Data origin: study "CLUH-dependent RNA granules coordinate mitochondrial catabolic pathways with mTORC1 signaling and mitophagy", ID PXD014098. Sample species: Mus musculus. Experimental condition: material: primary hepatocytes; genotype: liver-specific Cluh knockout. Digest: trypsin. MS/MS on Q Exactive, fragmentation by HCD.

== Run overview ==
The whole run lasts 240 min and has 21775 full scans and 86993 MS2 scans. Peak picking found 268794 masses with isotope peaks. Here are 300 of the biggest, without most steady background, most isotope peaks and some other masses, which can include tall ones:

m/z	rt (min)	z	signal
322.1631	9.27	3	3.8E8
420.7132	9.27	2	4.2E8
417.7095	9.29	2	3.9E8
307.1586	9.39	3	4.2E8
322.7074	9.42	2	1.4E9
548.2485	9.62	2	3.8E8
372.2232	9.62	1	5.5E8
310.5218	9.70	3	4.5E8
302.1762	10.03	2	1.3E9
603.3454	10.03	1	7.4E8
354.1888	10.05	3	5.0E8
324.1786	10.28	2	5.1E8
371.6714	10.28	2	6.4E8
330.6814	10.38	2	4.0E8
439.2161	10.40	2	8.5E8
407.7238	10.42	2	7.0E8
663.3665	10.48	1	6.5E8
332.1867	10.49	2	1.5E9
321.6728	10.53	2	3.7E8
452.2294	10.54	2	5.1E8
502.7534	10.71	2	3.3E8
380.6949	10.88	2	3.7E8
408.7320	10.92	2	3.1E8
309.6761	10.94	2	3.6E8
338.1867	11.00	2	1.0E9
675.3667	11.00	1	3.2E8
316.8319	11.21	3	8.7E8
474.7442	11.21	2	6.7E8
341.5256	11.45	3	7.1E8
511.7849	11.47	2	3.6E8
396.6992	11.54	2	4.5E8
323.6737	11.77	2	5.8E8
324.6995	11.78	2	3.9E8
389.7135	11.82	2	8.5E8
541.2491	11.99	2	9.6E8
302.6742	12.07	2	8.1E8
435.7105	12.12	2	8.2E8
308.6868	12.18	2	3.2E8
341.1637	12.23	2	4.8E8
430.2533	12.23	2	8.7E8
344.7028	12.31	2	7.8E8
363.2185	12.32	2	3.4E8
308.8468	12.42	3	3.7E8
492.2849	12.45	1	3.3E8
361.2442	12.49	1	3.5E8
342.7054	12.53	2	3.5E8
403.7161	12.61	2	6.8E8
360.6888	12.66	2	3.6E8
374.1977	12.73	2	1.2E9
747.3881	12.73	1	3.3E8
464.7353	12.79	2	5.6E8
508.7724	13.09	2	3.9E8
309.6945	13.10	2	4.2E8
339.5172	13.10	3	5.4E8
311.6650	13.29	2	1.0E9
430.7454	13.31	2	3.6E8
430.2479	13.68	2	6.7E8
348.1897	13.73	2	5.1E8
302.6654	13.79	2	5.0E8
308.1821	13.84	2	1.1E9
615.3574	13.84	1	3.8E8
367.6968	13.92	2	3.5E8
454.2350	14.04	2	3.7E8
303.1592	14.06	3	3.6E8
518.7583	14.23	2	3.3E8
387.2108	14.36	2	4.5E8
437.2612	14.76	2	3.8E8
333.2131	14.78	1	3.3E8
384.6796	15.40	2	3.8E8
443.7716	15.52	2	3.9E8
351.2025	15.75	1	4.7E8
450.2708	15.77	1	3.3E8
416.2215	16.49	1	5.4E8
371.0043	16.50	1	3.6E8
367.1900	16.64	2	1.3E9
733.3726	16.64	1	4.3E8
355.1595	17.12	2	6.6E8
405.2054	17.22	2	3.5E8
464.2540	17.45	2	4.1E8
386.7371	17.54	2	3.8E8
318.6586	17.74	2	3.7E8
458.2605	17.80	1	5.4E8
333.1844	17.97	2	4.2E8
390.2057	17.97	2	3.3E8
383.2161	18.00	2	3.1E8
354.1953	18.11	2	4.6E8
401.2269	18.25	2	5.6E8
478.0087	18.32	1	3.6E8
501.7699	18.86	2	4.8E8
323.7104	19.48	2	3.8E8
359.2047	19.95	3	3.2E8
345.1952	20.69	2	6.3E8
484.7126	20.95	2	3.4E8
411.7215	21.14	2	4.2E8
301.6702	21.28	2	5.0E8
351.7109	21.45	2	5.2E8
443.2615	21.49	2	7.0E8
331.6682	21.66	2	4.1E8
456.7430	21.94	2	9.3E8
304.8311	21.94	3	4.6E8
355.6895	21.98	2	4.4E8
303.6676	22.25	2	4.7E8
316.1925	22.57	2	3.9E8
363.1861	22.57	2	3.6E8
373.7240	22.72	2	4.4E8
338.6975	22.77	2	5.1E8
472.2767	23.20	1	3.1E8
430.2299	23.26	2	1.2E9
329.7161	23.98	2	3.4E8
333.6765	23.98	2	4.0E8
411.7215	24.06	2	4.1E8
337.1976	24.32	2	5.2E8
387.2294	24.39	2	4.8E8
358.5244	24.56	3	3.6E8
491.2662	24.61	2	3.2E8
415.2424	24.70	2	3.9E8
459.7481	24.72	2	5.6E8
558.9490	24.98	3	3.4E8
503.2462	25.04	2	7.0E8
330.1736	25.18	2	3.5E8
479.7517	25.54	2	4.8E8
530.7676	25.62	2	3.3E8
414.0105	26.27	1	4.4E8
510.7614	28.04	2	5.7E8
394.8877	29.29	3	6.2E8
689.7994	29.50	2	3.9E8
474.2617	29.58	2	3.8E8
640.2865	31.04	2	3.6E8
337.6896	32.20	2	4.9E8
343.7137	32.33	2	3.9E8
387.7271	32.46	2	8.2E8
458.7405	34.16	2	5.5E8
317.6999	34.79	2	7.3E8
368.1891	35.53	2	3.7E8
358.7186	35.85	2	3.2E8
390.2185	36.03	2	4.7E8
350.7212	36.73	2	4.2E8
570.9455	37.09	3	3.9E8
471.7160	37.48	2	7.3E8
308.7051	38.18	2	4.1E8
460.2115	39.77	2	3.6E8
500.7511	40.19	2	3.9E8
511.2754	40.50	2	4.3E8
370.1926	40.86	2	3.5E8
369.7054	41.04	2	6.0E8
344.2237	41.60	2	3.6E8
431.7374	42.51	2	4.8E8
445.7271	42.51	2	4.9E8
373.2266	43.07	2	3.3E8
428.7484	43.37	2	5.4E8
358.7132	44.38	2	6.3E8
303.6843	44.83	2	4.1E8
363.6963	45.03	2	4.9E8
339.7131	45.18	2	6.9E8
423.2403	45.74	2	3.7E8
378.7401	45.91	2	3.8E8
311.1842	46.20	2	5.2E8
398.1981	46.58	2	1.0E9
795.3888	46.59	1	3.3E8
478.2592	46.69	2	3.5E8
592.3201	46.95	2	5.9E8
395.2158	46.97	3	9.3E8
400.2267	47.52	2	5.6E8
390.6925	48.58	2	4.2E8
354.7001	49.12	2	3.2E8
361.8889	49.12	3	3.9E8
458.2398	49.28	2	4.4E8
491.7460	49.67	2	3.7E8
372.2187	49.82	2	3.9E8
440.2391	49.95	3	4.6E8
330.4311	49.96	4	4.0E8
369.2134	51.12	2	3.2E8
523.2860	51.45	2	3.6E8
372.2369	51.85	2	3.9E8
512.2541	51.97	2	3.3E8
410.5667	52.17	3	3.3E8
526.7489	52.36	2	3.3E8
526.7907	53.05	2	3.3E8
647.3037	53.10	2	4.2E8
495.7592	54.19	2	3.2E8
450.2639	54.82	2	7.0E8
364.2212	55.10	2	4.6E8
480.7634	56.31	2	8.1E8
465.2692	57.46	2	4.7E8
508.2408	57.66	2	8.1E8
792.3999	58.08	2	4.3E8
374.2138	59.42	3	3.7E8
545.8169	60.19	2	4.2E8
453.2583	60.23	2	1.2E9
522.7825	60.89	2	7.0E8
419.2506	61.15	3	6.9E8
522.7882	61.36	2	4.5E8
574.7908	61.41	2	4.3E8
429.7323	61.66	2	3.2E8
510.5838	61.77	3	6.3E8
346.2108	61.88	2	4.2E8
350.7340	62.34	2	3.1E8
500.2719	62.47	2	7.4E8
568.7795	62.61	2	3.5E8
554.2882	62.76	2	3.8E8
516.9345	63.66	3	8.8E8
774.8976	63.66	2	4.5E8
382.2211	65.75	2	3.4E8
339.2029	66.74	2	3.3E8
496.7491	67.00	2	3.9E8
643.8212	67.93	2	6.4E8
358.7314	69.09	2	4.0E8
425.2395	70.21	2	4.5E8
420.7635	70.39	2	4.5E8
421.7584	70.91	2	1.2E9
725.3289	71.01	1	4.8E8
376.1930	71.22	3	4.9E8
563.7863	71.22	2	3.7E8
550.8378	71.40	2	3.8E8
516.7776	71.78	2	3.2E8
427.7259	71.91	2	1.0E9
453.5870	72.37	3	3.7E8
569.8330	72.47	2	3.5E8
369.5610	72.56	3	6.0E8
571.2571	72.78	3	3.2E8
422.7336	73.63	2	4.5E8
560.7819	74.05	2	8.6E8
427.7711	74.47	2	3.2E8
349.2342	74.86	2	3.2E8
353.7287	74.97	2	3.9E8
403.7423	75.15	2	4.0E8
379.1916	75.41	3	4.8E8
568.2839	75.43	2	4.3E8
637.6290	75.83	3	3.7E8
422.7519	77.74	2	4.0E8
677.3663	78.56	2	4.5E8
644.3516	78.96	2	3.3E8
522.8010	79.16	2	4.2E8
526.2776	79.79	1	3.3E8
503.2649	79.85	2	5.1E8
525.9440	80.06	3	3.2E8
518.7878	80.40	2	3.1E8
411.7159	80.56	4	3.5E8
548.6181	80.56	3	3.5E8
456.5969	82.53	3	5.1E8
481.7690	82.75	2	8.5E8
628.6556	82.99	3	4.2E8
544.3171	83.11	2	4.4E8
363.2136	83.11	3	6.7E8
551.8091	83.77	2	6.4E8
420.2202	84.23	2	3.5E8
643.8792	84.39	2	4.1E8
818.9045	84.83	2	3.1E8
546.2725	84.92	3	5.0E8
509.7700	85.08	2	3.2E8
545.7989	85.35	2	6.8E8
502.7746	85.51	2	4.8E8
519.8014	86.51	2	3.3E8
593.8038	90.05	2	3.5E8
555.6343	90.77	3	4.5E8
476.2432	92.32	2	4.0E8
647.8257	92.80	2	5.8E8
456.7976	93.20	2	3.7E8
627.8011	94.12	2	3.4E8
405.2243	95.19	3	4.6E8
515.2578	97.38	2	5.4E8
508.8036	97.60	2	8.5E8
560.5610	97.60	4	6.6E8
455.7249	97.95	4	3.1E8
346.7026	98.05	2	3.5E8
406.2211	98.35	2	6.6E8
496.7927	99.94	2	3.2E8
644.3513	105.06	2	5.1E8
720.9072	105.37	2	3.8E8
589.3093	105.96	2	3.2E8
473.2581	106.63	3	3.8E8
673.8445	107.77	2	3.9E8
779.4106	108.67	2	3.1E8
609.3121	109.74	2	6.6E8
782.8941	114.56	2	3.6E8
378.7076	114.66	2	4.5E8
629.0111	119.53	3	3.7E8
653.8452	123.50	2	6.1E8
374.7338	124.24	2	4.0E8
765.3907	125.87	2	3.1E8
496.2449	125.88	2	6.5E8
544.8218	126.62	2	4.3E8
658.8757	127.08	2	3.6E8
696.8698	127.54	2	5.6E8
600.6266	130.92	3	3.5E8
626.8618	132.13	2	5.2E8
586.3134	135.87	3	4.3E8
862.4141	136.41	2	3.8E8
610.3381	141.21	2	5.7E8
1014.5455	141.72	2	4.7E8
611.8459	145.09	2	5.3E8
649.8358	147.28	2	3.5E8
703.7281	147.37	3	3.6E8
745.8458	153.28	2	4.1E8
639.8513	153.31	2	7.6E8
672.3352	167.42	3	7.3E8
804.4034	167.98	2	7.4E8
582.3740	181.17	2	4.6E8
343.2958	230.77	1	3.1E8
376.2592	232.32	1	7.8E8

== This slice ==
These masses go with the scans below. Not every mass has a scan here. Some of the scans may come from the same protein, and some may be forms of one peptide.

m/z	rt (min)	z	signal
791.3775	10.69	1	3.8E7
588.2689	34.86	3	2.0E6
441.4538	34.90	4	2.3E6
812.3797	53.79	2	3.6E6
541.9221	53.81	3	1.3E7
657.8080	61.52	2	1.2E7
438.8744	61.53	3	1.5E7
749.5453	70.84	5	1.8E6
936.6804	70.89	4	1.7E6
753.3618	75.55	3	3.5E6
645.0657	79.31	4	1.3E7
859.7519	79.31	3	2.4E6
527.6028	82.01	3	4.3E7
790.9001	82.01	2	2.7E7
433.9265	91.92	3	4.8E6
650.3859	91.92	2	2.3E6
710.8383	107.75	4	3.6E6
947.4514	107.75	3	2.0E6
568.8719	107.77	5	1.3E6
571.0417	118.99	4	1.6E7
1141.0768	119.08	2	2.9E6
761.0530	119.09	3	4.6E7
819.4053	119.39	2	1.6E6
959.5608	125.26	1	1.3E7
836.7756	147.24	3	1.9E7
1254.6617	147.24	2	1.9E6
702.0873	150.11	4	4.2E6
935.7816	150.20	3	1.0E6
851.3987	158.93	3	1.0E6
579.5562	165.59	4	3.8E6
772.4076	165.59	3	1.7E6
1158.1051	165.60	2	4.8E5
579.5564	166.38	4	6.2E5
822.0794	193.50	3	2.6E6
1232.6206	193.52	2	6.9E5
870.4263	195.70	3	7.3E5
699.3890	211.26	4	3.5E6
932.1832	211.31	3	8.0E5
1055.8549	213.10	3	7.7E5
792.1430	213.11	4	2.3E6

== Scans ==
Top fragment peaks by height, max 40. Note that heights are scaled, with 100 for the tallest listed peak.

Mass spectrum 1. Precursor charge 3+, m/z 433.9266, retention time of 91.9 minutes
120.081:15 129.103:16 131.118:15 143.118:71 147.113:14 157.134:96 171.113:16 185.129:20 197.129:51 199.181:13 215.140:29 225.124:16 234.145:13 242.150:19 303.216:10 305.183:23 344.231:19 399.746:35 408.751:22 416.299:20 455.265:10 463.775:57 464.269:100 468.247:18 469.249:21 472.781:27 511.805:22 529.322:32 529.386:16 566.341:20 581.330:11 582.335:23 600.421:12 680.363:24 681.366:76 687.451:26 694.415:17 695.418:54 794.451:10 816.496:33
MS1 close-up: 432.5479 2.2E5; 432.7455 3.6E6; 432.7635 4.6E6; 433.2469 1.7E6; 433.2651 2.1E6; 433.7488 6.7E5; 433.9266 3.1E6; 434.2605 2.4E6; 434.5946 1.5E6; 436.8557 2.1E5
Labelled peaks: 147.11: y1, 303.22: y2, 416.30: y3, 529.39: y4, 600.42: y5, 687.45: y6, 344.23: y6^2+, 816.50: y7, 408.75: y7^2+, 472.78: y8^2+, 529.32: y9^2+, 129.10: y1-H2O, 399.75: y7-H2O^2+, 463.78: y8-H2O^2+, 464.27: y8-NH3^2+, 225.12: b2-H2O, 215.14: a2, 157.13: internal AL-CO, 185.13: internal AL, 242.15: internal LQ
Peptide: ELLQESALIRK - secure, 99%

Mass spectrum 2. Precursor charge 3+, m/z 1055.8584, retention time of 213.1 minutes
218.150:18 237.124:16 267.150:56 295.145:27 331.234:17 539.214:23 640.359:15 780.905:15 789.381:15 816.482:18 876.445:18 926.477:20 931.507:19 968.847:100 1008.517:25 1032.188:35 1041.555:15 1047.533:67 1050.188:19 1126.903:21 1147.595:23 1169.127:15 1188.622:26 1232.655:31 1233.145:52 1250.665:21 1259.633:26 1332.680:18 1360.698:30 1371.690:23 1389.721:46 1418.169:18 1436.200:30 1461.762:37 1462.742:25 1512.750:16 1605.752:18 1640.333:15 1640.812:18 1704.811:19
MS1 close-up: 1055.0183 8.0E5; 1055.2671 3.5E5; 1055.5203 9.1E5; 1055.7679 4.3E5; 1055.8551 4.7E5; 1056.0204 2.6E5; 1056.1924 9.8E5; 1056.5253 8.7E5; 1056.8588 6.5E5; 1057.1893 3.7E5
Labelled peaks: 218.15: y2, 331.23: y3, 816.48: y7, 931.51: y8, 1188.62: y10, 1259.63: y11, 1360.70: y12, 1461.76: y13, 780.91: y14^2+, 1008.52: y18^2+, 1147.60: y20^2+, 1232.66: y22^2+, 1371.69: y24^2+, 1436.20: y25^2+, 295.15: b2, 539.21: b4, 1605.75: b13, 1704.81: b14, 1418.17: b24^2+, 1041.56: y9-H2O, 267.15: a2, 1050.19: precursor-NH3^3+
Peptide: FFEDYGLFMREGIVTTAEQDIKEDIAK - secure, 99%

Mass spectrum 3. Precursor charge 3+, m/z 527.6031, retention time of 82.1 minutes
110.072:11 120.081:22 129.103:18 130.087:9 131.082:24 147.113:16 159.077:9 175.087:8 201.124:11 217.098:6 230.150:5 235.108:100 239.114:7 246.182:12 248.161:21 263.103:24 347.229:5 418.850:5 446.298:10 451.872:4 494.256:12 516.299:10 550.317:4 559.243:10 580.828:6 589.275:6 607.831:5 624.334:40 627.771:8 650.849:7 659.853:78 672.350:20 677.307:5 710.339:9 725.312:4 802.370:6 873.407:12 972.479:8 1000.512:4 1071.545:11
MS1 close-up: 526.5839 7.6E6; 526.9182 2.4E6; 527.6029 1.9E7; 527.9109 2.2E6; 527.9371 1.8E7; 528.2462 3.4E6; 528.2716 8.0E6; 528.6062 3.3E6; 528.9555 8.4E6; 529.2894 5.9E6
Labelled peaks: 147.11: y1, 248.16: y2, 347.23: y3, 446.30: y4, 516.30: y9^2+, 624.33: y11^2+, 659.85: y12^2+, 263.10: b2, 129.10: y1-H2O, 130.09: y1-NH3, 230.15: y2-H2O, 650.85: y12-H2O^2+, 235.11: a2, 131.08: internal AS-CO, 159.08: internal AS, 201.12: internal VT, 120.08: immonium F
Peptide: DFASESRVQDVVTK - secure, 99%

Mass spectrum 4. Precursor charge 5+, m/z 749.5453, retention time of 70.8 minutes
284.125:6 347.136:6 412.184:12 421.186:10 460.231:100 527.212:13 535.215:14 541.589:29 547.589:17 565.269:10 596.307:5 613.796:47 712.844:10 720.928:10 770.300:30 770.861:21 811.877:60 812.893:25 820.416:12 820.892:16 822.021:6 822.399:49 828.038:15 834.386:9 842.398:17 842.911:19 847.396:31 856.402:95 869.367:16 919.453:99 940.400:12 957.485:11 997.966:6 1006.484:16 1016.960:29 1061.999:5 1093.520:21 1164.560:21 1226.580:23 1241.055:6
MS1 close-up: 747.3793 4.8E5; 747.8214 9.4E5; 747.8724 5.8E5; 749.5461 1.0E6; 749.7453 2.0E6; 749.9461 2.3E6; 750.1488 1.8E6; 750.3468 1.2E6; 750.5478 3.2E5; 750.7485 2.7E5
Labelled peaks: 596.31: y5, 822.40: y7, 919.45: y8, 460.23: y8^2+, 1006.48: y9, 1093.52: y10, 1164.56: y11, 1016.96: y19^2+, 820.42: b6, 957.49: b7, 1226.58: b10, 613.80: b10^2+, 712.84: b12^2+, 820.89: b14^2+, 547.59: b14^3+, 856.40: b15^2+, 997.97: b18^2+, 1062.00: b19^2+, 1241.06: b22^2+, 811.88: b14-H2O^2+, 847.40: b15-H2O^2+, 284.13: internal PGE, 412.18: internal PGEQ, 527.21: internal PGEQD
Peptide: LHREFHHGPDPTDTAPGEQDQDVASSPPESSFQK - probable, 90%

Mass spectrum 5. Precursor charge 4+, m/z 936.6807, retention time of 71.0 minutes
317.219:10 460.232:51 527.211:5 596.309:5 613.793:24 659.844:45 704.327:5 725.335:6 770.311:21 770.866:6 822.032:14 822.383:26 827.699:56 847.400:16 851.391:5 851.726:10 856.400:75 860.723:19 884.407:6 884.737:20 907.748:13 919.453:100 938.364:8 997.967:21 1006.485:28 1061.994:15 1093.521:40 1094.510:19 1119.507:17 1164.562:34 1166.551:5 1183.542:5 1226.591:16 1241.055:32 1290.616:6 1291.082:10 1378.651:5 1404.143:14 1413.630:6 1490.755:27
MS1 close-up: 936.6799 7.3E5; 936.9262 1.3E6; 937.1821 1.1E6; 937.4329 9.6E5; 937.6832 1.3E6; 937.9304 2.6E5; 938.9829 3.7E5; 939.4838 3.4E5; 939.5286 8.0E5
Same neutral mass as scan 4, at another charge and at about the same time. Recurring here: that scan's b22^2+, y5, y7, y8, y8^2+, y9, y10 and y11.
Labelled peaks: 596.31: y5, 725.34: y6, 822.38: y7, 919.45: y8, 460.23: y8^2+, 1006.49: y9, 1093.52: y10, 1164.56: y11, 1378.65: y13, 1226.59: b10, 613.79: b10^2+, 856.40: b15^2+, 997.97: b18^2+, 1061.99: b19^2+, 1119.51: b20^2+, 1183.54: b21^2+, 1241.06: b22^2+, 827.70: b22^3+, 860.72: b23^3+, 884.41: b24^3+, 1094.51: b9-NH3, 704.33: b12-NH3^2+, 847.40: b15-H2O^2+, 1404.14: b26-H2O^2+, 527.21: internal PGEQD, 884.74: b24^3+ iso1
Peptide: LHREFHHGPDPTDTAPGEQDQDVASSPPESSFQK - probable, 90%

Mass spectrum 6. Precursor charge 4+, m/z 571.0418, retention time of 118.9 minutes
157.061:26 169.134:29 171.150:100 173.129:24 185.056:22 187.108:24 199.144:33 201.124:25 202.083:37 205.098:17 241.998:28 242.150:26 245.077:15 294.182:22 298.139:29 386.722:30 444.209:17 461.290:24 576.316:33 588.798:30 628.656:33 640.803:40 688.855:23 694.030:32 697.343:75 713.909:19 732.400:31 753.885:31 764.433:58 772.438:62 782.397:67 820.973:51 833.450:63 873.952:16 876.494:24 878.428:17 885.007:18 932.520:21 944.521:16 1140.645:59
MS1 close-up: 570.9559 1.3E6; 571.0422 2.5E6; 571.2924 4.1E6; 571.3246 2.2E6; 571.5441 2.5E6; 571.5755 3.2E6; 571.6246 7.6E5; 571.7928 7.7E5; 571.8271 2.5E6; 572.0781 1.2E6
Labelled peaks: 732.40: y6, 833.45: y7, 932.52: y8, 588.80: y10^2+, 688.86: y12^2+, 873.95: y15^2+, 628.66: y16^3+, 694.03: y18^3+, 202.08: b2, 185.06: b2-NH3, 444.21: internal QSLD
Peptide: SNPVHEIQSLDEVTNLDRSK - probable, 90%
Likely interfering peptide: VVDSLQLTGTKPVATPVDWKK, 4+, precursor 571.33. Ions: 199.14: b2, 461.29: y3, 576.32: y4, 772.44: y6, 944.52: y8, 1140.65: y10

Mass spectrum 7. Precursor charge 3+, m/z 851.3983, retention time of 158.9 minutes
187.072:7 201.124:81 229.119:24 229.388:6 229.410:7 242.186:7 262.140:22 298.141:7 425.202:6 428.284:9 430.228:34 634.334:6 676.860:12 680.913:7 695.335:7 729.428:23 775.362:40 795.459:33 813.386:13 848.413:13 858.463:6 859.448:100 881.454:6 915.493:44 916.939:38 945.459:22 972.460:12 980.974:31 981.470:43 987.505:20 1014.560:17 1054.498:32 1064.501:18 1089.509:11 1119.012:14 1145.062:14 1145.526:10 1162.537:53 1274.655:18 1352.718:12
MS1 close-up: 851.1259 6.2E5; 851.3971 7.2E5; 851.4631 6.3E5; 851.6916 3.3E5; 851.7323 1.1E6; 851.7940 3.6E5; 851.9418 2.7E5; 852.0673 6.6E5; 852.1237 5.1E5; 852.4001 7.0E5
Labelled peaks: 262.14: y2, 425.20: y3, 695.34: y6, 848.41: y13^2+, 916.94: y14^2+, 980.97: y15^2+, 1054.50: y16^2+, 1119.01: y17^2+, 1162.54: y18^2+, 229.12: b2, 1064.50: b17^2+, 775.36: y12-NH3^2+, 972.46: y15-NH3^2+, 298.14: b3-H2O, 201.12: a2, 981.47: y15^2+ iso1
Peptide: DISEFQHEEFYRYIAQAYDK - probable, 90%

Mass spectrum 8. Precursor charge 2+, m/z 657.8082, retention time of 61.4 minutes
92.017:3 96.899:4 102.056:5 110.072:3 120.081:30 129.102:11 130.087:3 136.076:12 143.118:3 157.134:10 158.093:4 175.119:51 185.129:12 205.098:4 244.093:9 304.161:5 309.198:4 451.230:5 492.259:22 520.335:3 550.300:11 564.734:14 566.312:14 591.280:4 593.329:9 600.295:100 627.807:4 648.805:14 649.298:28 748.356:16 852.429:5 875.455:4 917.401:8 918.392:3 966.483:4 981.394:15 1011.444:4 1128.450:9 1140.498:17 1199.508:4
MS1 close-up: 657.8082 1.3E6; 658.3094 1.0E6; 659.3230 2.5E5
Labelled peaks: 175.12: y1, 304.16: y2, 451.23: y3, 550.30: y4, 492.26: y7^2+, 600.30: y9^2+, 1140.50: b9, 158.09: y1-NH3, 966.48: y7-NH3, 648.81: precursor-H2O^2+, 649.30: precursor-NH3^2+, 244.09: internal EN, 566.31: internal YRVF, 102.06: immonium E, 120.08: immonium F, 136.08: immonium Y
Peptide: DSENYRVFER - secure, 99%

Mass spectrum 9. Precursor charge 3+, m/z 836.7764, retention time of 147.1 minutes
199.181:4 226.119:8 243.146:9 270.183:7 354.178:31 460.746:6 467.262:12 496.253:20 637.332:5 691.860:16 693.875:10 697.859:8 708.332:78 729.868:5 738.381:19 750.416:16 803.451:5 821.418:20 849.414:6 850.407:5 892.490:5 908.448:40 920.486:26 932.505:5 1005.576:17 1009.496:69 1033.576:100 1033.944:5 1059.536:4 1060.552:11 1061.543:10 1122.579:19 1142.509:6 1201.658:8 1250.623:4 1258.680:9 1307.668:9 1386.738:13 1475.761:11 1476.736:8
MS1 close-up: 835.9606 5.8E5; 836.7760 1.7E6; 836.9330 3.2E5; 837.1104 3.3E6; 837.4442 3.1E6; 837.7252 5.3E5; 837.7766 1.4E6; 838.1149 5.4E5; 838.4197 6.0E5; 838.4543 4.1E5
Labelled peaks: 496.25: y4, 708.33: y6, 821.42: y7, 908.45: y8, 1009.50: y9, 1122.58: y10, 1307.67: y12, 1475.76: y14, 738.38: y14^2+, 920.49: b8, 460.75: b8^2+, 1033.58: b9, 1201.66: b11, 1258.68: b12, 1386.74: b13, 693.88: b13^2+, 750.42: b14^2+, 729.87: y14-NH3^2+, 892.49: b17-NH3^2+, 199.18: a2, 1005.58: a9, 226.12: internal PAG, 354.18: internal PAGQ, 467.26: internal PAGQL
Peptide: LLRYESSALPAGQLTSLPDYASR - probable, 90%

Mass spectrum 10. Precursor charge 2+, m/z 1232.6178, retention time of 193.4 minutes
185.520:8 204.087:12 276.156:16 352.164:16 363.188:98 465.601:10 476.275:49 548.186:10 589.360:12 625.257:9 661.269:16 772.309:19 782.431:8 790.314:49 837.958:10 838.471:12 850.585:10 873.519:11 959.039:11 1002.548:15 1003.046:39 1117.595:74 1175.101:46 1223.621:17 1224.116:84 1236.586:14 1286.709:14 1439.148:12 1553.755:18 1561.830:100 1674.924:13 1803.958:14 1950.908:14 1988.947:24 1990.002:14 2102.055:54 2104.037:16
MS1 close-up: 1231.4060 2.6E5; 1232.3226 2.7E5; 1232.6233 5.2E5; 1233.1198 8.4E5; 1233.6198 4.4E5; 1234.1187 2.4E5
Labelled peaks: 276.16: y2, 363.19: y3, 476.28: y4, 589.36: y5, 873.52: y7, 1286.71: y11, 1561.83: y13, 1674.92: y14, 837.96: y14^2+, 1803.96: y15, 959.04: y16^2+, 1002.55: y17^2+, 1117.60: y19^2+, 1175.10: y20^2+, 548.19: b5, 661.27: b6, 790.31: b7, 1988.95: b17, 2102.06: b18, 772.31: b7-H2O, 1223.62: precursor-H2O^2+, 1224.12: precursor-NH3^2+
Peptide: DDTESLEIFQNEVARQLISEK - secure, 99%

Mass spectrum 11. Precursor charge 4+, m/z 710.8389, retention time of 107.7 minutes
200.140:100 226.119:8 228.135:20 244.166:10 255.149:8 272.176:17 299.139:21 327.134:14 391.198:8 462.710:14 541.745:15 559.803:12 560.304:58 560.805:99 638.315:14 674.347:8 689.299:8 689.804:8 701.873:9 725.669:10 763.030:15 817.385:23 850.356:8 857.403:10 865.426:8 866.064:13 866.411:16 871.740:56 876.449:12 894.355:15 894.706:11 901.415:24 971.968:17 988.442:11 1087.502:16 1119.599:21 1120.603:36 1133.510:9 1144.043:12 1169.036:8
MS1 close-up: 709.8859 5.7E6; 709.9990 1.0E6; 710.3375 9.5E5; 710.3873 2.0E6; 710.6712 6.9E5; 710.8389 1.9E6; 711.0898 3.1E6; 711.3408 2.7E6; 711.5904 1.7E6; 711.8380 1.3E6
Labelled peaks: 901.42: y7, 988.44: y8, 866.41: y14^2+, 971.97: y16^2+, 1087.50: y18^2+, 1144.04: y19^2+, 763.03: y19^3+, 817.39: y20^3+, 871.74: y21^3+, 228.14: b2, 391.20: b3, 200.14: a2, 299.14: internal YY-CO, 327.13: internal YY
Peptide: NIYYLC(cam)APNRHLAEHSPYYEAMK - probable, 90%

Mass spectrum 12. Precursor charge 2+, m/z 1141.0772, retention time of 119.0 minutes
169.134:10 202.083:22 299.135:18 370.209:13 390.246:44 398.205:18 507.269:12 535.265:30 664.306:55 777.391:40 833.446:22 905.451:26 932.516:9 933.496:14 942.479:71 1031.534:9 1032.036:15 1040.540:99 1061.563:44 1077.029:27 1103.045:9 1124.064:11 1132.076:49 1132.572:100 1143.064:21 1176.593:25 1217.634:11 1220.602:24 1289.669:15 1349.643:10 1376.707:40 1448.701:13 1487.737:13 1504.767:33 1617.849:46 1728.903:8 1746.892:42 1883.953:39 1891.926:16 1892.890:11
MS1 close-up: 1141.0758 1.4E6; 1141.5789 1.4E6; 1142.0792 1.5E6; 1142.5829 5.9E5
The same neutral mass as scan 6, at another charge and at about the same time. The peaks in common include that scan's b2, y7 and y8.
Labelled peaks: 390.25: y3, 833.45: y7, 932.52: y8, 1061.56: y9, 1176.59: y10, 1289.67: y11, 1376.71: y12, 1504.77: y13, 1617.85: y14, 1746.89: y15, 1883.95: y16, 942.48: y16^2+, 1040.54: y18^2+, 202.08: b2, 299.14: b3, 398.21: b4, 535.27: b5, 664.31: b6, 777.39: b7, 905.45: b8, 1220.60: b11, 1349.64: b12, 1448.70: b13, 1891.93: b17, 1487.74: y13-NH3, 1031.53: y18-H2O^2+, 1032.04: y18-NH3^2+, 370.21: a4, 507.27: a5, 1132.08: precursor-H2O^2+, 1132.57: precursor-NH3^2+
Peptide: SNPVHEIQSLDEVTNLDRSK - secure, 99%

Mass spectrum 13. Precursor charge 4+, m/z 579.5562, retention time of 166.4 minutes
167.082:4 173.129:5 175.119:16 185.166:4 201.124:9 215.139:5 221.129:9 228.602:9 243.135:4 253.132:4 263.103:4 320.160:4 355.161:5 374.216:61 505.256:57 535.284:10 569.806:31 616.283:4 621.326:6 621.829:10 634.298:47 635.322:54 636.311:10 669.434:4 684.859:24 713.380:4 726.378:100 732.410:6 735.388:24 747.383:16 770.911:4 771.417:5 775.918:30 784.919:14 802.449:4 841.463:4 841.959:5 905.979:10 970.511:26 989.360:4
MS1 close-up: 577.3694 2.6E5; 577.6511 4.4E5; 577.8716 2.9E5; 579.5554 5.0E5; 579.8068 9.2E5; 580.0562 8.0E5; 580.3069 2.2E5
Labelled peaks: 175.12: y1, 374.22: y4, 505.26: y5, 253.13: y5^2+, 634.30: y6, 747.38: y7, 201.12: b2, 732.41: b6, 970.51: b8, 569.81: b10^2+, 635.32: b11^2+, 684.86: b12^2+, 735.39: b13^2+, 784.92: b14^2+, 841.46: b15^2+, 905.98: b16^2+, 616.28: y6-H2O, 726.38: b13-H2O^2+, 775.92: b14-H2O^2+, 173.13: a2, 215.14: internal LE-CO, 243.14: internal LE, 841.96: b15^2+ iso1
Peptide: VTFRLDTHPAMVTVLEMGAAR - secure, 99%

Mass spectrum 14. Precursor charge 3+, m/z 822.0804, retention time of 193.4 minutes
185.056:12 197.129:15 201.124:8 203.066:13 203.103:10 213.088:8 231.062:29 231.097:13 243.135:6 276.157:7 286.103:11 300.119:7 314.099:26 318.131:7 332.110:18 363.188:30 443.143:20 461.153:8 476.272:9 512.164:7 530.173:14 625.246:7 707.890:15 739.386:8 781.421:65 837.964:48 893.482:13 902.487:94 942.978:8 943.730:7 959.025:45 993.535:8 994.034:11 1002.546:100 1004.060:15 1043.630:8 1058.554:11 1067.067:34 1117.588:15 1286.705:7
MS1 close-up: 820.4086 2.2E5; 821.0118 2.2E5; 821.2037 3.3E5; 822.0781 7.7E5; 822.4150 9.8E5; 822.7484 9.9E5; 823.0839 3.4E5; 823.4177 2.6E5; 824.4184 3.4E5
Same neutral mass as scan 10, at another charge and at about the same time. The peaks in common include scan 10's y2, y3, y4, y11, y14^2+, y16^2+, y17^2+ and y19^2+.
Labelled peaks: 276.16: y2, 363.19: y3, 476.27: y4, 1043.63: y9, 1286.71: y11, 707.89: y12^2+, 781.42: y13^2+, 837.96: y14^2+, 902.49: y15^2+, 959.03: y16^2+, 1002.55: y17^2+, 1067.07: y18^2+, 1117.59: y19^2+, 231.06: b2, 332.11: b3, 461.15: b4, 893.48: y15-H2O^2+, 993.54: y17-H2O^2+, 994.03: y17-NH3^2+, 1058.55: y18-NH3^2+, 314.10: b3-H2O, 443.14: b4-H2O, 530.17: b5-H2O, 203.07: a2, 201.12: internal SL, 203.10: internal TE-CO, 213.09: internal TE-H2O, 231.10: internal TE, 243.14: internal LE, 300.12: internal TES-H2O, 318.13: internal TES
Peptide: DDTESLEIFQNEVARQLISEK - secure, 99%

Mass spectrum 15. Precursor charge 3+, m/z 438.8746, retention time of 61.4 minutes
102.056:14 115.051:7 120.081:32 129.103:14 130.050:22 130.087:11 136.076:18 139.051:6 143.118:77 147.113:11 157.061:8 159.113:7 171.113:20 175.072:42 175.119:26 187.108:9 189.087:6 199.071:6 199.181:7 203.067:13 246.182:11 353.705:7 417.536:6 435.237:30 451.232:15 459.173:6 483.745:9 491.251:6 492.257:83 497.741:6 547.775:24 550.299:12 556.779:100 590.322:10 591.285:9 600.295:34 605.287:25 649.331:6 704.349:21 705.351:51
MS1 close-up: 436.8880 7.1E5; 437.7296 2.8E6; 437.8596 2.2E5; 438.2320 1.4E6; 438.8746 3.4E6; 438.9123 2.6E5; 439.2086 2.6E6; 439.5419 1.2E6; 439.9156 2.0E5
The same neutral mass as scan 8, in a different charge state and at about the same time. Shared peaks include that scan's y1, y3, y4, y7^2+ and y9^2+.
Labelled peaks: 175.12: y1, 451.23: y3, 550.30: y4, 353.71: y5^2+, 435.24: y6^2+, 492.26: y7^2+, 556.78: y8^2+, 600.30: y9^2+, 203.07: b2, 483.75: y7-NH3^2+, 547.78: y8-H2O^2+, 591.29: y9-H2O^2+, 175.07: a2, 102.06: immonium E, 120.08: immonium F, 136.08: immonium Y
Peptide: DSENYRVFER - secure, 99%

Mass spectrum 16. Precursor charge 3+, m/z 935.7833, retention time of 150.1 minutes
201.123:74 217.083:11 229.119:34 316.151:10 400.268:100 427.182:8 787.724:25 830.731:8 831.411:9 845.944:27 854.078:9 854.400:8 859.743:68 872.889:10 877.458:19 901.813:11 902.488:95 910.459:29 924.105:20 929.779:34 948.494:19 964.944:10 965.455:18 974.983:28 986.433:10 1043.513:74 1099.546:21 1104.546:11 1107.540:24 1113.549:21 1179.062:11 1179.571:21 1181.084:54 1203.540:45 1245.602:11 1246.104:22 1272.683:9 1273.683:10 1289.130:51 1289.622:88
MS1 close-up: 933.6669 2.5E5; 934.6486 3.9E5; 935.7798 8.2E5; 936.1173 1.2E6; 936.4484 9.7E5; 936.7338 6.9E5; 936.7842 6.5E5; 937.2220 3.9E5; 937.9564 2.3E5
Relative to scan 7, the neutral mass is about 253.16 Da heavier. Recurring here: that scan's b2. Moved by the same mass, divided by the ion's charge: scan 7's y6 to 948.49 (y8 here), y13^2+ to 974.98 (y15^2+ here), y14^2+ to 1043.51 (y16^2+ here), y15^2+ to 1107.54 (y17^2+ here), y16^2+ to 1181.08 (y18^2+ here).
Labelled peaks: 400.27: y3, 877.46: y7, 948.49: y8, 845.94: y13^2+, 910.46: y14^2+, 974.98: y15^2+, 1043.51: y16^2+, 1107.54: y17^2+, 1181.08: y18^2+, 1245.60: y19^2+, 830.73: y19^3+, 1289.13: y20^2+, 859.74: y20^3+, 229.12: b2, 316.15: b3, 986.43: b8, 872.89: b13^2+, 964.94: b15^2+, 1203.54: b19^2+, 427.18: b4-H2O, 201.12: a2, 929.78: precursor-H2O^3+, 217.08: internal SE, 1246.10: y19^2+ iso1, 1289.62: y20^2+ iso1
Peptide: DISEFQHEEFYRYIAQAYDKPR - secure, 99%

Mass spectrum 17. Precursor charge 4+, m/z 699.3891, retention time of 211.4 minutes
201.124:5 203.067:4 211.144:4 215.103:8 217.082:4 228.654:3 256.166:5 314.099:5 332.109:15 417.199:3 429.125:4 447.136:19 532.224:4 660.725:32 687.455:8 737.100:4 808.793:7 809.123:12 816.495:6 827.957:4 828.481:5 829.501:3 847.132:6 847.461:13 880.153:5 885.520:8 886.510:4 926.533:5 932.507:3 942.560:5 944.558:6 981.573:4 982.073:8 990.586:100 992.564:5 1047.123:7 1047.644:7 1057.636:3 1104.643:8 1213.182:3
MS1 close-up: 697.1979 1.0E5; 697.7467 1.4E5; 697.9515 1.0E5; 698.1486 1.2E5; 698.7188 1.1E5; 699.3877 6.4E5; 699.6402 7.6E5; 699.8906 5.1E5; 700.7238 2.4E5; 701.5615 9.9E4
Labelled peaks: 687.46: y6, 816.50: y7, 944.56: y8, 1057.64: y9, 885.52: y15^2+, 990.59: y17^2+, 660.73: y17^3+, 1047.12: y18^2+, 1104.64: y19^2+, 808.79: y21^3+, 847.13: y22^3+, 880.15: y23^3+, 256.17: b3, 926.53: y8-H2O, 981.57: y17-H2O^2+, 982.07: y17-NH3^2+, 201.12: internal LS, 203.07: internal DS, 211.14: internal IP, 215.10: internal VD, 217.08: internal SE, 314.10: internal DSE-H2O, 332.11: internal DSE, 447.14: internal DSED, 809.12: y21^3+ iso1, 847.46: y22^3+ iso1
Peptide: GVVDSEDIPLNLSRELLQESALIRK - secure, 99%

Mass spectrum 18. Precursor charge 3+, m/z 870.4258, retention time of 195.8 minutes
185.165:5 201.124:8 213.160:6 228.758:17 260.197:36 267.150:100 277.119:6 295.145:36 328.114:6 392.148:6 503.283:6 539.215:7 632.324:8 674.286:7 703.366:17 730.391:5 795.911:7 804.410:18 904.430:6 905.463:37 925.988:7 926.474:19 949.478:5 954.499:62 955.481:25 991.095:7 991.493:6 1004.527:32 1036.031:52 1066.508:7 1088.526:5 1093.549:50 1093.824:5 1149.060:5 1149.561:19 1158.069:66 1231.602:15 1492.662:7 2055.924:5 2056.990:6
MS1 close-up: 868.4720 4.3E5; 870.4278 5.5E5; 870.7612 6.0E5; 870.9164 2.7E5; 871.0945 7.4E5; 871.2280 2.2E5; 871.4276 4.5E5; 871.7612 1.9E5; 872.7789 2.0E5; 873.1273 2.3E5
Relative to scan 2, this peptide measures about 556.30 Da lighter. The peaks in common include scan 2's b2 and b4. Shifted by that mass, divided by the ion's charge: that scan's y10 to 632.32 (y5 here), y12 to 804.41 (y7 here), y13 to 905.46 (y8 here), y22^2+ to 954.50 (y17^2+ here), y24^2+ to 1093.55 (y19^2+ here).
Labelled peaks: 260.20: y2, 503.28: y4, 632.32: y5, 703.37: y6, 804.41: y7, 905.46: y8, 1004.53: y9, 730.39: y13^2+, 795.91: y14^2+, 925.99: y16^2+, 954.50: y17^2+, 1036.03: y18^2+, 1093.55: y19^2+, 1158.07: y20^2+, 1231.60: y21^2+, 295.15: b2, 539.22: b4, 1492.66: b12, 1149.06: y20-H2O^2+, 1149.56: y20-NH3^2+, 267.15: a2, 185.17: internal IV-CO, 201.12: internal VT, 213.16: internal IV, 277.12: internal FE, 392.15: internal FED
Peptide: FFEDYGLFMREGIVTTAEQDIK - secure, 99%

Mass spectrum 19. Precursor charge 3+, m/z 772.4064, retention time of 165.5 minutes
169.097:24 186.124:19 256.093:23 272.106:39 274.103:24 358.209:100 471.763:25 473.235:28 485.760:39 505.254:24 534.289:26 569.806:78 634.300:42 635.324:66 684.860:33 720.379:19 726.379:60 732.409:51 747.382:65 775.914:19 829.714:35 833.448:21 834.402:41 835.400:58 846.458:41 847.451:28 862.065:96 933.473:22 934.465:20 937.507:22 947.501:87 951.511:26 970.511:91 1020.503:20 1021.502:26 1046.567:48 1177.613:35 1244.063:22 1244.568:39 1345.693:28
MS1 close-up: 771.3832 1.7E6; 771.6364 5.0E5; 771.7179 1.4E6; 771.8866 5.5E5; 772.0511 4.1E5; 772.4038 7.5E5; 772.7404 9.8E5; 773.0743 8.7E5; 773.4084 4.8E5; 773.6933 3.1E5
Same neutral mass as scan 13, in a different charge state. Recurring here: that scan's b6, b8, b10^2+, b11^2+, b12^2+, y5, y6 and y7.
Labelled peaks: 505.25: y5, 634.30: y6, 747.38: y7, 846.46: y8, 947.50: y9, 1046.57: y10, 1177.61: y11, 1345.69: y13, 732.41: b6, 833.45: b7, 970.51: b8, 485.76: b8^2+, 534.29: b9^2+, 569.81: b10^2+, 635.32: b11^2+, 684.86: b12^2+, 726.38: b13-H2O^2+, 775.91: b14-H2O^2+, 169.10: internal PA
Peptide: VTFRLDTHPAMVTVLEMGAAR - secure, 99%
Likely interfering peptide: GTMLGKIEFEGQSVDFVDPNK, 3+, precursor 771.05. Ions: 358.21: y3, 473.24: y4, 834.40: y7, 933.47: y8, 1020.50: y9

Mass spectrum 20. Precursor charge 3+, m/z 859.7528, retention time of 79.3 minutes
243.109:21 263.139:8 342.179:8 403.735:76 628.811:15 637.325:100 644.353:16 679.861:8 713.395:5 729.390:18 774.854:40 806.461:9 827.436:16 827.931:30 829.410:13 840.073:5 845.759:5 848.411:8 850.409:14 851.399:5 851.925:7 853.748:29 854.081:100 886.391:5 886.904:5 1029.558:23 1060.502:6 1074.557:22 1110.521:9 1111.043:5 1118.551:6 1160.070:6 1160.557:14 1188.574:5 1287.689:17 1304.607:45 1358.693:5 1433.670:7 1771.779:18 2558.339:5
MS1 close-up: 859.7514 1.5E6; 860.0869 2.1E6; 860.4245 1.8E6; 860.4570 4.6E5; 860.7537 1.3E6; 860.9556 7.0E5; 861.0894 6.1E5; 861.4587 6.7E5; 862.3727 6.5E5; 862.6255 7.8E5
Labelled peaks: 806.46: y6, 403.74: y6^2+, 637.33: y10^2+, 774.85: y12^2+, 1118.55: y18^2+, 243.11: b2, 342.18: b3, 1029.56: b9, 1304.61: b11, 1771.78: b15, 886.39: b15^2+, 628.81: y10-NH3^2+, 1060.50: y17-NH3^2+, 853.75: precursor-H2O^3+, 854.08: precursor-NH3^3+
Peptide: NQVVFARVDC(cam)DQHSDIAQRYR - probable, 90%

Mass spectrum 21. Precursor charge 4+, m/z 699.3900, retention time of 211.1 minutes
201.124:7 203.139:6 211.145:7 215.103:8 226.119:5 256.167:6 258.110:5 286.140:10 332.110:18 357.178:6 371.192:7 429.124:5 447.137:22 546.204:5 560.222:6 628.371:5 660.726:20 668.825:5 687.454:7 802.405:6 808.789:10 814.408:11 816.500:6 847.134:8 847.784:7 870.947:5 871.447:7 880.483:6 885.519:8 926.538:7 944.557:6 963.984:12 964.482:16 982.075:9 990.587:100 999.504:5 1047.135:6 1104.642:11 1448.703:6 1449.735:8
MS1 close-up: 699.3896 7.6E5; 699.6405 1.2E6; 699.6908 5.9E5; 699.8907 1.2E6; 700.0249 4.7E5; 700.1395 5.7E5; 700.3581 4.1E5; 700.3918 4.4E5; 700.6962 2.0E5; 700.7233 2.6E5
Same precursor as scan 17 and at about the same time. Recurring here: scan 17's y8, y15^2+, y17^2+, y17^3+, y18^2+, y19^2+, y21^3+ and y22^3+.
Labelled peaks: 687.45: y6, 816.50: y7, 944.56: y8, 885.52: y15^2+, 628.37: y16^3+, 990.59: y17^2+, 660.73: y17^3+, 1047.14: y18^2+, 1104.64: y19^2+, 808.79: y21^3+, 847.13: y22^3+, 256.17: b3, 371.19: b4, 926.54: y8-H2O, 982.08: y17-NH3^2+, 201.12: internal LS, 211.15: internal IP, 215.10: internal VD, 258.11: internal QE, 332.11: internal DSE, 447.14: internal DSED
Peptide: GVVDSEDIPLNLSRELLQESALIRK - probable, 90%

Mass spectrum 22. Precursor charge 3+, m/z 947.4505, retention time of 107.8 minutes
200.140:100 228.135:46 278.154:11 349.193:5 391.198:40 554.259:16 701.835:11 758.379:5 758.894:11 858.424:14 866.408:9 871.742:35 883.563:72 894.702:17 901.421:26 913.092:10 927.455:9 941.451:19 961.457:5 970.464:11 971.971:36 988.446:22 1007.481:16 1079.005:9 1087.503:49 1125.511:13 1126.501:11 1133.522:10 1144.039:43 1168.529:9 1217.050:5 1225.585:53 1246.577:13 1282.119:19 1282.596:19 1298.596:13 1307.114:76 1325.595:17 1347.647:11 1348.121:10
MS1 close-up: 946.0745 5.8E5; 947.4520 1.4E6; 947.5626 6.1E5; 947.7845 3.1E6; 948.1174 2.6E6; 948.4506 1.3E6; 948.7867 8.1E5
The same neutral mass as scan 11, in a different charge state and at about the same time. Shared peaks include that scan's b3, y7, y8, y14^2+, y16^2+, y18^2+, y19^2+ and y21^3+.
Labelled peaks: 278.15: y2, 349.19: y3, 901.42: y7, 988.45: y8, 1125.51: y9, 1325.60: y11, 866.41: y14^2+, 971.97: y16^2+, 1007.48: y17^2+, 1087.50: y18^2+, 1144.04: y19^2+, 1225.59: y20^2+, 1307.11: y21^2+, 871.74: y21^3+, 228.14: b2, 391.20: b3, 554.26: b4, 701.84: b11^2+, 758.38: b12^2+, 858.42: b14^2+, 970.46: b16^2+, 1246.58: b20^2+, 1282.12: b21^2+, 1079.01: y18-NH3^2+, 1217.05: y20-NH3^2+, 1298.60: y21-NH3^2+, 961.46: b16-H2O^2+, 200.14: a2, 941.45: precursor-H2O^3+
Peptide: NIYYLC(cam)APNRHLAEHSPYYEAMK - secure, 99%

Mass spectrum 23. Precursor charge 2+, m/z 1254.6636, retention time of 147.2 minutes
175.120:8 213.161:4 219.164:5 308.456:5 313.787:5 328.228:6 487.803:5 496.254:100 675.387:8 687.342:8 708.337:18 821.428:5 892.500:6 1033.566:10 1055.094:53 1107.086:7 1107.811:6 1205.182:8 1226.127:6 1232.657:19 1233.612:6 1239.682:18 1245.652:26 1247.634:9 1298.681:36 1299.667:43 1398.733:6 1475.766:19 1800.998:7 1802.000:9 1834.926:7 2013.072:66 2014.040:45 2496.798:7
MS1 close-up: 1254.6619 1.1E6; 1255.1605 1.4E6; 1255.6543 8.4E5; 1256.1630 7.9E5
The same neutral mass as scan 9, in a different charge state and at about the same time. The peaks in common include that scan's b9, y4, y6, y7 and y14.
Labelled peaks: 175.12: y1, 496.25: y4, 708.34: y6, 821.43: y7, 1475.77: y14, 675.39: b5, 1033.57: b9, 1801.00: b17, 2013.07: b19, 1233.61: y11-NH3, 1245.65: precursor-H2O^2+, 1802.00: b17 iso1
Peptide: LLRYESSALPAGQLTSLPDYASR - probable, 90%

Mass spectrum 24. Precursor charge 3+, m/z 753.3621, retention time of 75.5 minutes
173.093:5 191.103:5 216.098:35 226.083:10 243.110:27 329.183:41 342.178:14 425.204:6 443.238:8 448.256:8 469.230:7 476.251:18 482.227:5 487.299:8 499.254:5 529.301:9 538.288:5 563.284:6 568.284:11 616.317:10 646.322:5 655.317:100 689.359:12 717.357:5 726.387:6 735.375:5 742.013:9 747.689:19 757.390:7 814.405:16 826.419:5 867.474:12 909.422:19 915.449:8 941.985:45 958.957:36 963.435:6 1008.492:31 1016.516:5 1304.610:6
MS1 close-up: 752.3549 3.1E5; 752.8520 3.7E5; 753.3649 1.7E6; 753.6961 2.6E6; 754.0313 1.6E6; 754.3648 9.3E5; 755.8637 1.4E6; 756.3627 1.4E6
Compared with scan 20, this peptide measures about 319.17 Da lighter. The peaks in common include scan 20's b2, b3 and b11. Shifted by that mass, divided by the ion's charge: scan 20's y6 to 487.30 (y4 here), y18^2+ to 958.96 (y16^2+ here).
Labelled peaks: 487.30: y4, 689.36: y6, 826.42: y7, 909.42: y15^2+, 958.96: y16^2+, 1008.49: y17^2+, 243.11: b2, 342.18: b3, 1304.61: b11, 469.23: y8-NH3^2+, 226.08: b2-NH3, 747.69: precursor-NH3^3+
Peptide: NQVVFARVDC(cam)DQHSDIAQR - probable, 90%

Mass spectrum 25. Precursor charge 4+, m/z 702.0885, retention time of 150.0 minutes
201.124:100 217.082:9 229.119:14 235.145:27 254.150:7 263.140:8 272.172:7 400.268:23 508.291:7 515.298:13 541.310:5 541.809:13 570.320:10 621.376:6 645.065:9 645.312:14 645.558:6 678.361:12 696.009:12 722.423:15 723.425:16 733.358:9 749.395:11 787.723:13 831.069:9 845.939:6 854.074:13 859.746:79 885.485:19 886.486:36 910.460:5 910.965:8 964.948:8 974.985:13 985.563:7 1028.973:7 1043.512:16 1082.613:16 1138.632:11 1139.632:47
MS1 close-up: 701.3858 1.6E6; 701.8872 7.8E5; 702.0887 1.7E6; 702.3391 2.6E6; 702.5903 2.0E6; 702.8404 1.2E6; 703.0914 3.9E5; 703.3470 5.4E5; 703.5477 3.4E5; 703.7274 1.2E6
Same neutral mass as scan 16, in a different charge state and at about the same time. The peaks in common include that scan's b2, b15^2+, y3, y13^2+, y14^2+, y15^2+, y16^2+ and y20^3+.
Labelled peaks: 272.17: y2, 400.27: y3, 515.30: y4, 678.36: y5, 749.40: y6, 845.94: y13^2+, 910.46: y14^2+, 974.99: y15^2+, 1043.51: y16^2+, 696.01: y16^3+, 787.72: y18^3+, 859.75: y20^3+, 645.07: y20^4+, 229.12: b2, 964.95: b15^2+, 1028.97: b16^2+, 201.12: a2, 217.08: internal SE, 645.31: y20^4+ iso1, 645.56: y20^4+ iso2, 910.97: y14^2+ iso1
Peptide: DISEFQHEEFYRYIAQAYDKPR - secure, 99%

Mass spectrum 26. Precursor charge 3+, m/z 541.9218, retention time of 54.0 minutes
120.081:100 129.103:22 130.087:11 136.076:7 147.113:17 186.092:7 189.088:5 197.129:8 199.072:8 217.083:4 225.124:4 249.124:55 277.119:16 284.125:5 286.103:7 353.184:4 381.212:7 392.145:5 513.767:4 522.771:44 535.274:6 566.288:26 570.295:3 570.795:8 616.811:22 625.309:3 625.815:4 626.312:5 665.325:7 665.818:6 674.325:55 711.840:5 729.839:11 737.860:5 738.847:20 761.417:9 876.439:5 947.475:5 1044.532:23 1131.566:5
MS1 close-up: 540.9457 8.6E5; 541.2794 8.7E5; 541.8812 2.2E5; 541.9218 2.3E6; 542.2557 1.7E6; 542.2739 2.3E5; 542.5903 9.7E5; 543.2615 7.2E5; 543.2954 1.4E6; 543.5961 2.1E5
Labelled peaks: 147.11: y1, 761.42: y6, 381.21: y6^2+, 876.44: y7, 947.48: y8, 1044.53: y9, 522.77: y9^2+, 1131.57: y10, 566.29: y10^2+, 616.81: y11^2+, 674.33: y12^2+, 738.85: y13^2+, 277.12: b2, 392.15: b3, 129.10: y1-H2O, 130.09: y1-NH3, 513.77: y9-H2O^2+, 665.33: y12-H2O^2+, 729.84: y13-H2O^2+, 249.12: a2, 189.09: internal TS, 199.07: internal DT-H2O, 217.08: internal DT, 284.13: internal PAD, 120.08: immonium F
Peptide: FEDTSPADERLSEK - secure, 99%

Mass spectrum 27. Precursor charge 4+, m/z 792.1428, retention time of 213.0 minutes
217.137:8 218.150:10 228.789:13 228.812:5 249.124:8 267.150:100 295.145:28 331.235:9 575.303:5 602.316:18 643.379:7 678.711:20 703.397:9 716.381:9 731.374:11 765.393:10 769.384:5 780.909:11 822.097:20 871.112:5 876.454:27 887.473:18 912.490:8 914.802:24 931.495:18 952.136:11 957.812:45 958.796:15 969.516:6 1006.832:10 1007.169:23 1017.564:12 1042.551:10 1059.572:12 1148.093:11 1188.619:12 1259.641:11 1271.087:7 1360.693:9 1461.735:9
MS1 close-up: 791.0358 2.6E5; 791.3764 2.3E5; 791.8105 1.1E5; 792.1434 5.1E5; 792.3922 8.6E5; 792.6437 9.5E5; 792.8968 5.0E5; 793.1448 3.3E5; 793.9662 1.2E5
The same neutral mass as scan 2, in a different charge state and at about the same time. Recurring here: that scan's y2, y3, y8, y10, y11, y12, y13 and y14^2+.
Labelled peaks: 218.15: y2, 331.24: y3, 575.30: y5, 703.40: y6, 931.50: y8, 1059.57: y9, 1188.62: y10, 1259.64: y11, 1360.69: y12, 1461.74: y13, 731.37: y13^2+, 780.91: y14^2+, 716.38: y19^3+, 765.39: y20^3+, 822.10: y22^3+, 876.45: y23^3+, 914.80: y24^3+, 957.81: y25^3+, 1006.83: y26^3+, 295.15: b2, 1007.17: b26^3+, 1042.55: y9-NH3, 267.15: a2
Peptide: FFEDYGLFMREGIVTTAEQDIKEDIAK - secure, 99%

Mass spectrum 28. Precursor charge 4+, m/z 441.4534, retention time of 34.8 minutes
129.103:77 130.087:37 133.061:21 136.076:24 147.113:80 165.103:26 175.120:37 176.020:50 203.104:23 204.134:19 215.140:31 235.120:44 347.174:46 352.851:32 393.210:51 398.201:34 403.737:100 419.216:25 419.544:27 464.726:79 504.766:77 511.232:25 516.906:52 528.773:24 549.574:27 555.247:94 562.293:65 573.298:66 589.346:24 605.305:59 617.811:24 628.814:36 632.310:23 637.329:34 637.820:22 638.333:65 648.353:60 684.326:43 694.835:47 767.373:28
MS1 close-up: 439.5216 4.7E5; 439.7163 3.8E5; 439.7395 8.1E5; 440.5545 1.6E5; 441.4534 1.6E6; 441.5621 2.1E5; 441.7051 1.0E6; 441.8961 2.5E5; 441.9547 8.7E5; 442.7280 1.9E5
Labelled peaks: 175.12: y1, 403.74: y6^2+, 504.77: y8^2+, 573.30: y9^2+, 637.33: y10^2+, 694.84: y11^2+, 516.91: y12^3+, 555.25: y13^3+, 628.81: y10-NH3^2+, 136.08: immonium Y
Peptide: VDC(cam)DQHSDIAQRYR - secure, 99%

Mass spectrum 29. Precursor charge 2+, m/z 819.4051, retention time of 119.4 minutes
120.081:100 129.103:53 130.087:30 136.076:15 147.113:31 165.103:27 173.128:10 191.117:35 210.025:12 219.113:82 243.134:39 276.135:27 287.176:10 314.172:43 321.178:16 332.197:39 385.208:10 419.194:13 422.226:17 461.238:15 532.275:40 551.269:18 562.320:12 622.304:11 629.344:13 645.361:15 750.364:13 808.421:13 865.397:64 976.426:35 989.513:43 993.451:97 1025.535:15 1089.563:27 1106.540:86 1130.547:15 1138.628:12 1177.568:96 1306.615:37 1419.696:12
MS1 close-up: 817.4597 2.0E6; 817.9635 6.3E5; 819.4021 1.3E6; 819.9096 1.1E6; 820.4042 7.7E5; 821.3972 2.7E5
Labelled peaks: 147.11: y1, 321.18: y3, 422.23: y4, 551.27: y5, 622.30: y6, 750.36: y7, 865.40: y8, 993.45: y9, 1106.54: y10, 1177.57: y11, 1306.62: y12, 1419.70: y13, 219.11: b2, 332.20: b3, 461.24: b4, 532.28: b5, 645.36: b6, 129.10: y1-H2O, 130.09: y1-NH3, 976.43: y9-NH3, 191.12: a2, 243.13: internal LE, 314.17: internal LEA, 120.08: immonium F
Peptide: AFLEALQN(deam)QAETSSK - probable, 95%

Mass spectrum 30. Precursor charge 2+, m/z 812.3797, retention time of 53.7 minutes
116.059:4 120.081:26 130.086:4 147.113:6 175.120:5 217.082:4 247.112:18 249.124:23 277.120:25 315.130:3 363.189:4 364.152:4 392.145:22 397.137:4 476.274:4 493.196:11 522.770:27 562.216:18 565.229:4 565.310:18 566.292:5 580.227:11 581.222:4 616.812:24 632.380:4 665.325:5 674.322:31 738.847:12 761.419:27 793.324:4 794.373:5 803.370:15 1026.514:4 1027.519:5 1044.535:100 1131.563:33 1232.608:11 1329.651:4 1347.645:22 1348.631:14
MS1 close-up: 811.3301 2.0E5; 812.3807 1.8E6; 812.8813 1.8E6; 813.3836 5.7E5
Same neutral mass as scan 26, at another charge and at about the same time. Shared peaks include scan 26's y6, y9, y9^2+, y10, y10^2+, y11^2+, y12^2+ and y13^2+.
Labelled peaks: 147.11: y1, 363.19: y3, 476.27: y4, 632.38: y5, 761.42: y6, 1044.54: y9, 522.77: y9^2+, 1131.56: y10, 566.29: y10^2+, 1232.61: y11, 616.81: y11^2+, 1347.65: y12, 674.32: y12^2+, 738.85: y13^2+, 277.12: b2, 392.15: b3, 493.20: b4, 580.23: b5, 130.09: y1-NH3, 1026.51: y9-H2O, 1027.52: y9-NH3, 665.33: y12-H2O^2+, 562.22: b5-H2O, 249.12: a2, 364.15: a3, 803.37: precursor-H2O^2+, 217.08: internal DT, 120.08: immonium F
Peptide: FEDTSPADERLSEK - secure, 99%

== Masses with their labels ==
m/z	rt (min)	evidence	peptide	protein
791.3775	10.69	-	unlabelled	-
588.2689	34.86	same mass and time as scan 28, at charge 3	VDC(cam)DQHSDIAQRYR	Erp44
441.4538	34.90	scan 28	VDC(cam)DQHSDIAQRYR	Erp44
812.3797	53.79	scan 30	FEDTSPADERLSEK	Trap1
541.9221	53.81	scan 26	FEDTSPADERLSEK	Trap1
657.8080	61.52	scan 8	DSENYRVFER	Erp44
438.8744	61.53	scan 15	DSENYRVFER	Erp44
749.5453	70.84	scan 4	LHREFHHGPDPTDTAPGEQDQDVASSPPESSFQK	Erp44
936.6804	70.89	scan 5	LHREFHHGPDPTDTAPGEQDQDVASSPPESSFQK	Erp44
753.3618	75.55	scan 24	NQVVFARVDC(cam)DQHSDIAQR	Erp44
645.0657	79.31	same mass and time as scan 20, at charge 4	NQVVFARVDC(cam)DQHSDIAQRYR	Erp44
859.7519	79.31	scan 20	NQVVFARVDC(cam)DQHSDIAQRYR	Erp44
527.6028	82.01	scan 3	DFASESRVQDVVTK	Trap1
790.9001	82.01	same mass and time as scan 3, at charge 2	DFASESRVQDVVTK	Trap1
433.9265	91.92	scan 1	ELLQESALIRK	Trap1
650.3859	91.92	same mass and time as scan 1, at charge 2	ELLQESALIRK	Trap1
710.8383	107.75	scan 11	NIYYLC(cam)APNRHLAEHSPYYEAMK	Trap1
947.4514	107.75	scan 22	NIYYLC(cam)APNRHLAEHSPYYEAMK	Trap1
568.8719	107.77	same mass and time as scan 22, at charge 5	NIYYLC(cam)APNRHLAEHSPYYEAMK	Trap1
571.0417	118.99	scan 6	SNPVHEIQSLDEVTNLDRSK	Erp44
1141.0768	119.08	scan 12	SNPVHEIQSLDEVTNLDRSK	Erp44
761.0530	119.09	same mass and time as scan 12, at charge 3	SNPVHEIQSLDEVTNLDRSK	Erp44
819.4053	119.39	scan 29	AFLEALQN(deam)QAETSSK	Trap1
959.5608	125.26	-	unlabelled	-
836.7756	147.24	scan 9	LLRYESSALPAGQLTSLPDYASR	Trap1
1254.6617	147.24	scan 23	LLRYESSALPAGQLTSLPDYASR	Trap1
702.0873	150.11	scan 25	DISEFQHEEFYRYIAQAYDKPR	Trap1
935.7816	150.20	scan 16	DISEFQHEEFYRYIAQAYDKPR	Trap1
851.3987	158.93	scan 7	DISEFQHEEFYRYIAQAYDK	Trap1
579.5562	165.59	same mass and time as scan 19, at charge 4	VTFRLDTHPAMVTVLEMGAAR	Trap1
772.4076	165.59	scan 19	VTFRLDTHPAMVTVLEMGAAR	Trap1
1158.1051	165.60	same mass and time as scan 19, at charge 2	VTFRLDTHPAMVTVLEMGAAR	Trap1
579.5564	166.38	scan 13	VTFRLDTHPAMVTVLEMGAAR	Trap1
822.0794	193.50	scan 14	DDTESLEIFQNEVARQLISEK	Erp44
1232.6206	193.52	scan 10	DDTESLEIFQNEVARQLISEK	Erp44
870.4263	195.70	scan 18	FFEDYGLFMREGIVTTAEQDIK	Trap1
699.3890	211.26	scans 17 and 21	GVVDSEDIPLNLSRELLQESALIRK	Trap1
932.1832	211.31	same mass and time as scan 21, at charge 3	GVVDSEDIPLNLSRELLQESALIRK	Trap1
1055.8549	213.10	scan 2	FFEDYGLFMREGIVTTAEQDIKEDIAK	Trap1
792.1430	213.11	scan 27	FFEDYGLFMREGIVTTAEQDIKEDIAK	Trap1

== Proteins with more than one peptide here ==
- Scans 1, 2, 3, 7, 9, 11, 13, 16, 17, 18, 19, 21, 22, 23, 25, 26, 27, 29 and 30: 12 peptides of Heat shock protein 75 kDa, mitochondrial (Trap1, Q9CQN1). These scans cover residues 184-198, 265-278, 307-328, 391-415, 442-491, 498-520, 566-579 and 601-621 of its 706 residues.
- Scans 4, 5, 6, 8, 10, 12, 14, 15, 20, 24 and 28: 7 peptides of Endoplasmic reticulum resident protein 44 (Erp44, Q9D1Q6). These scans cover residues 83-103, 141-160, 171-180, 271-291 and 356-389 of its 406 residues.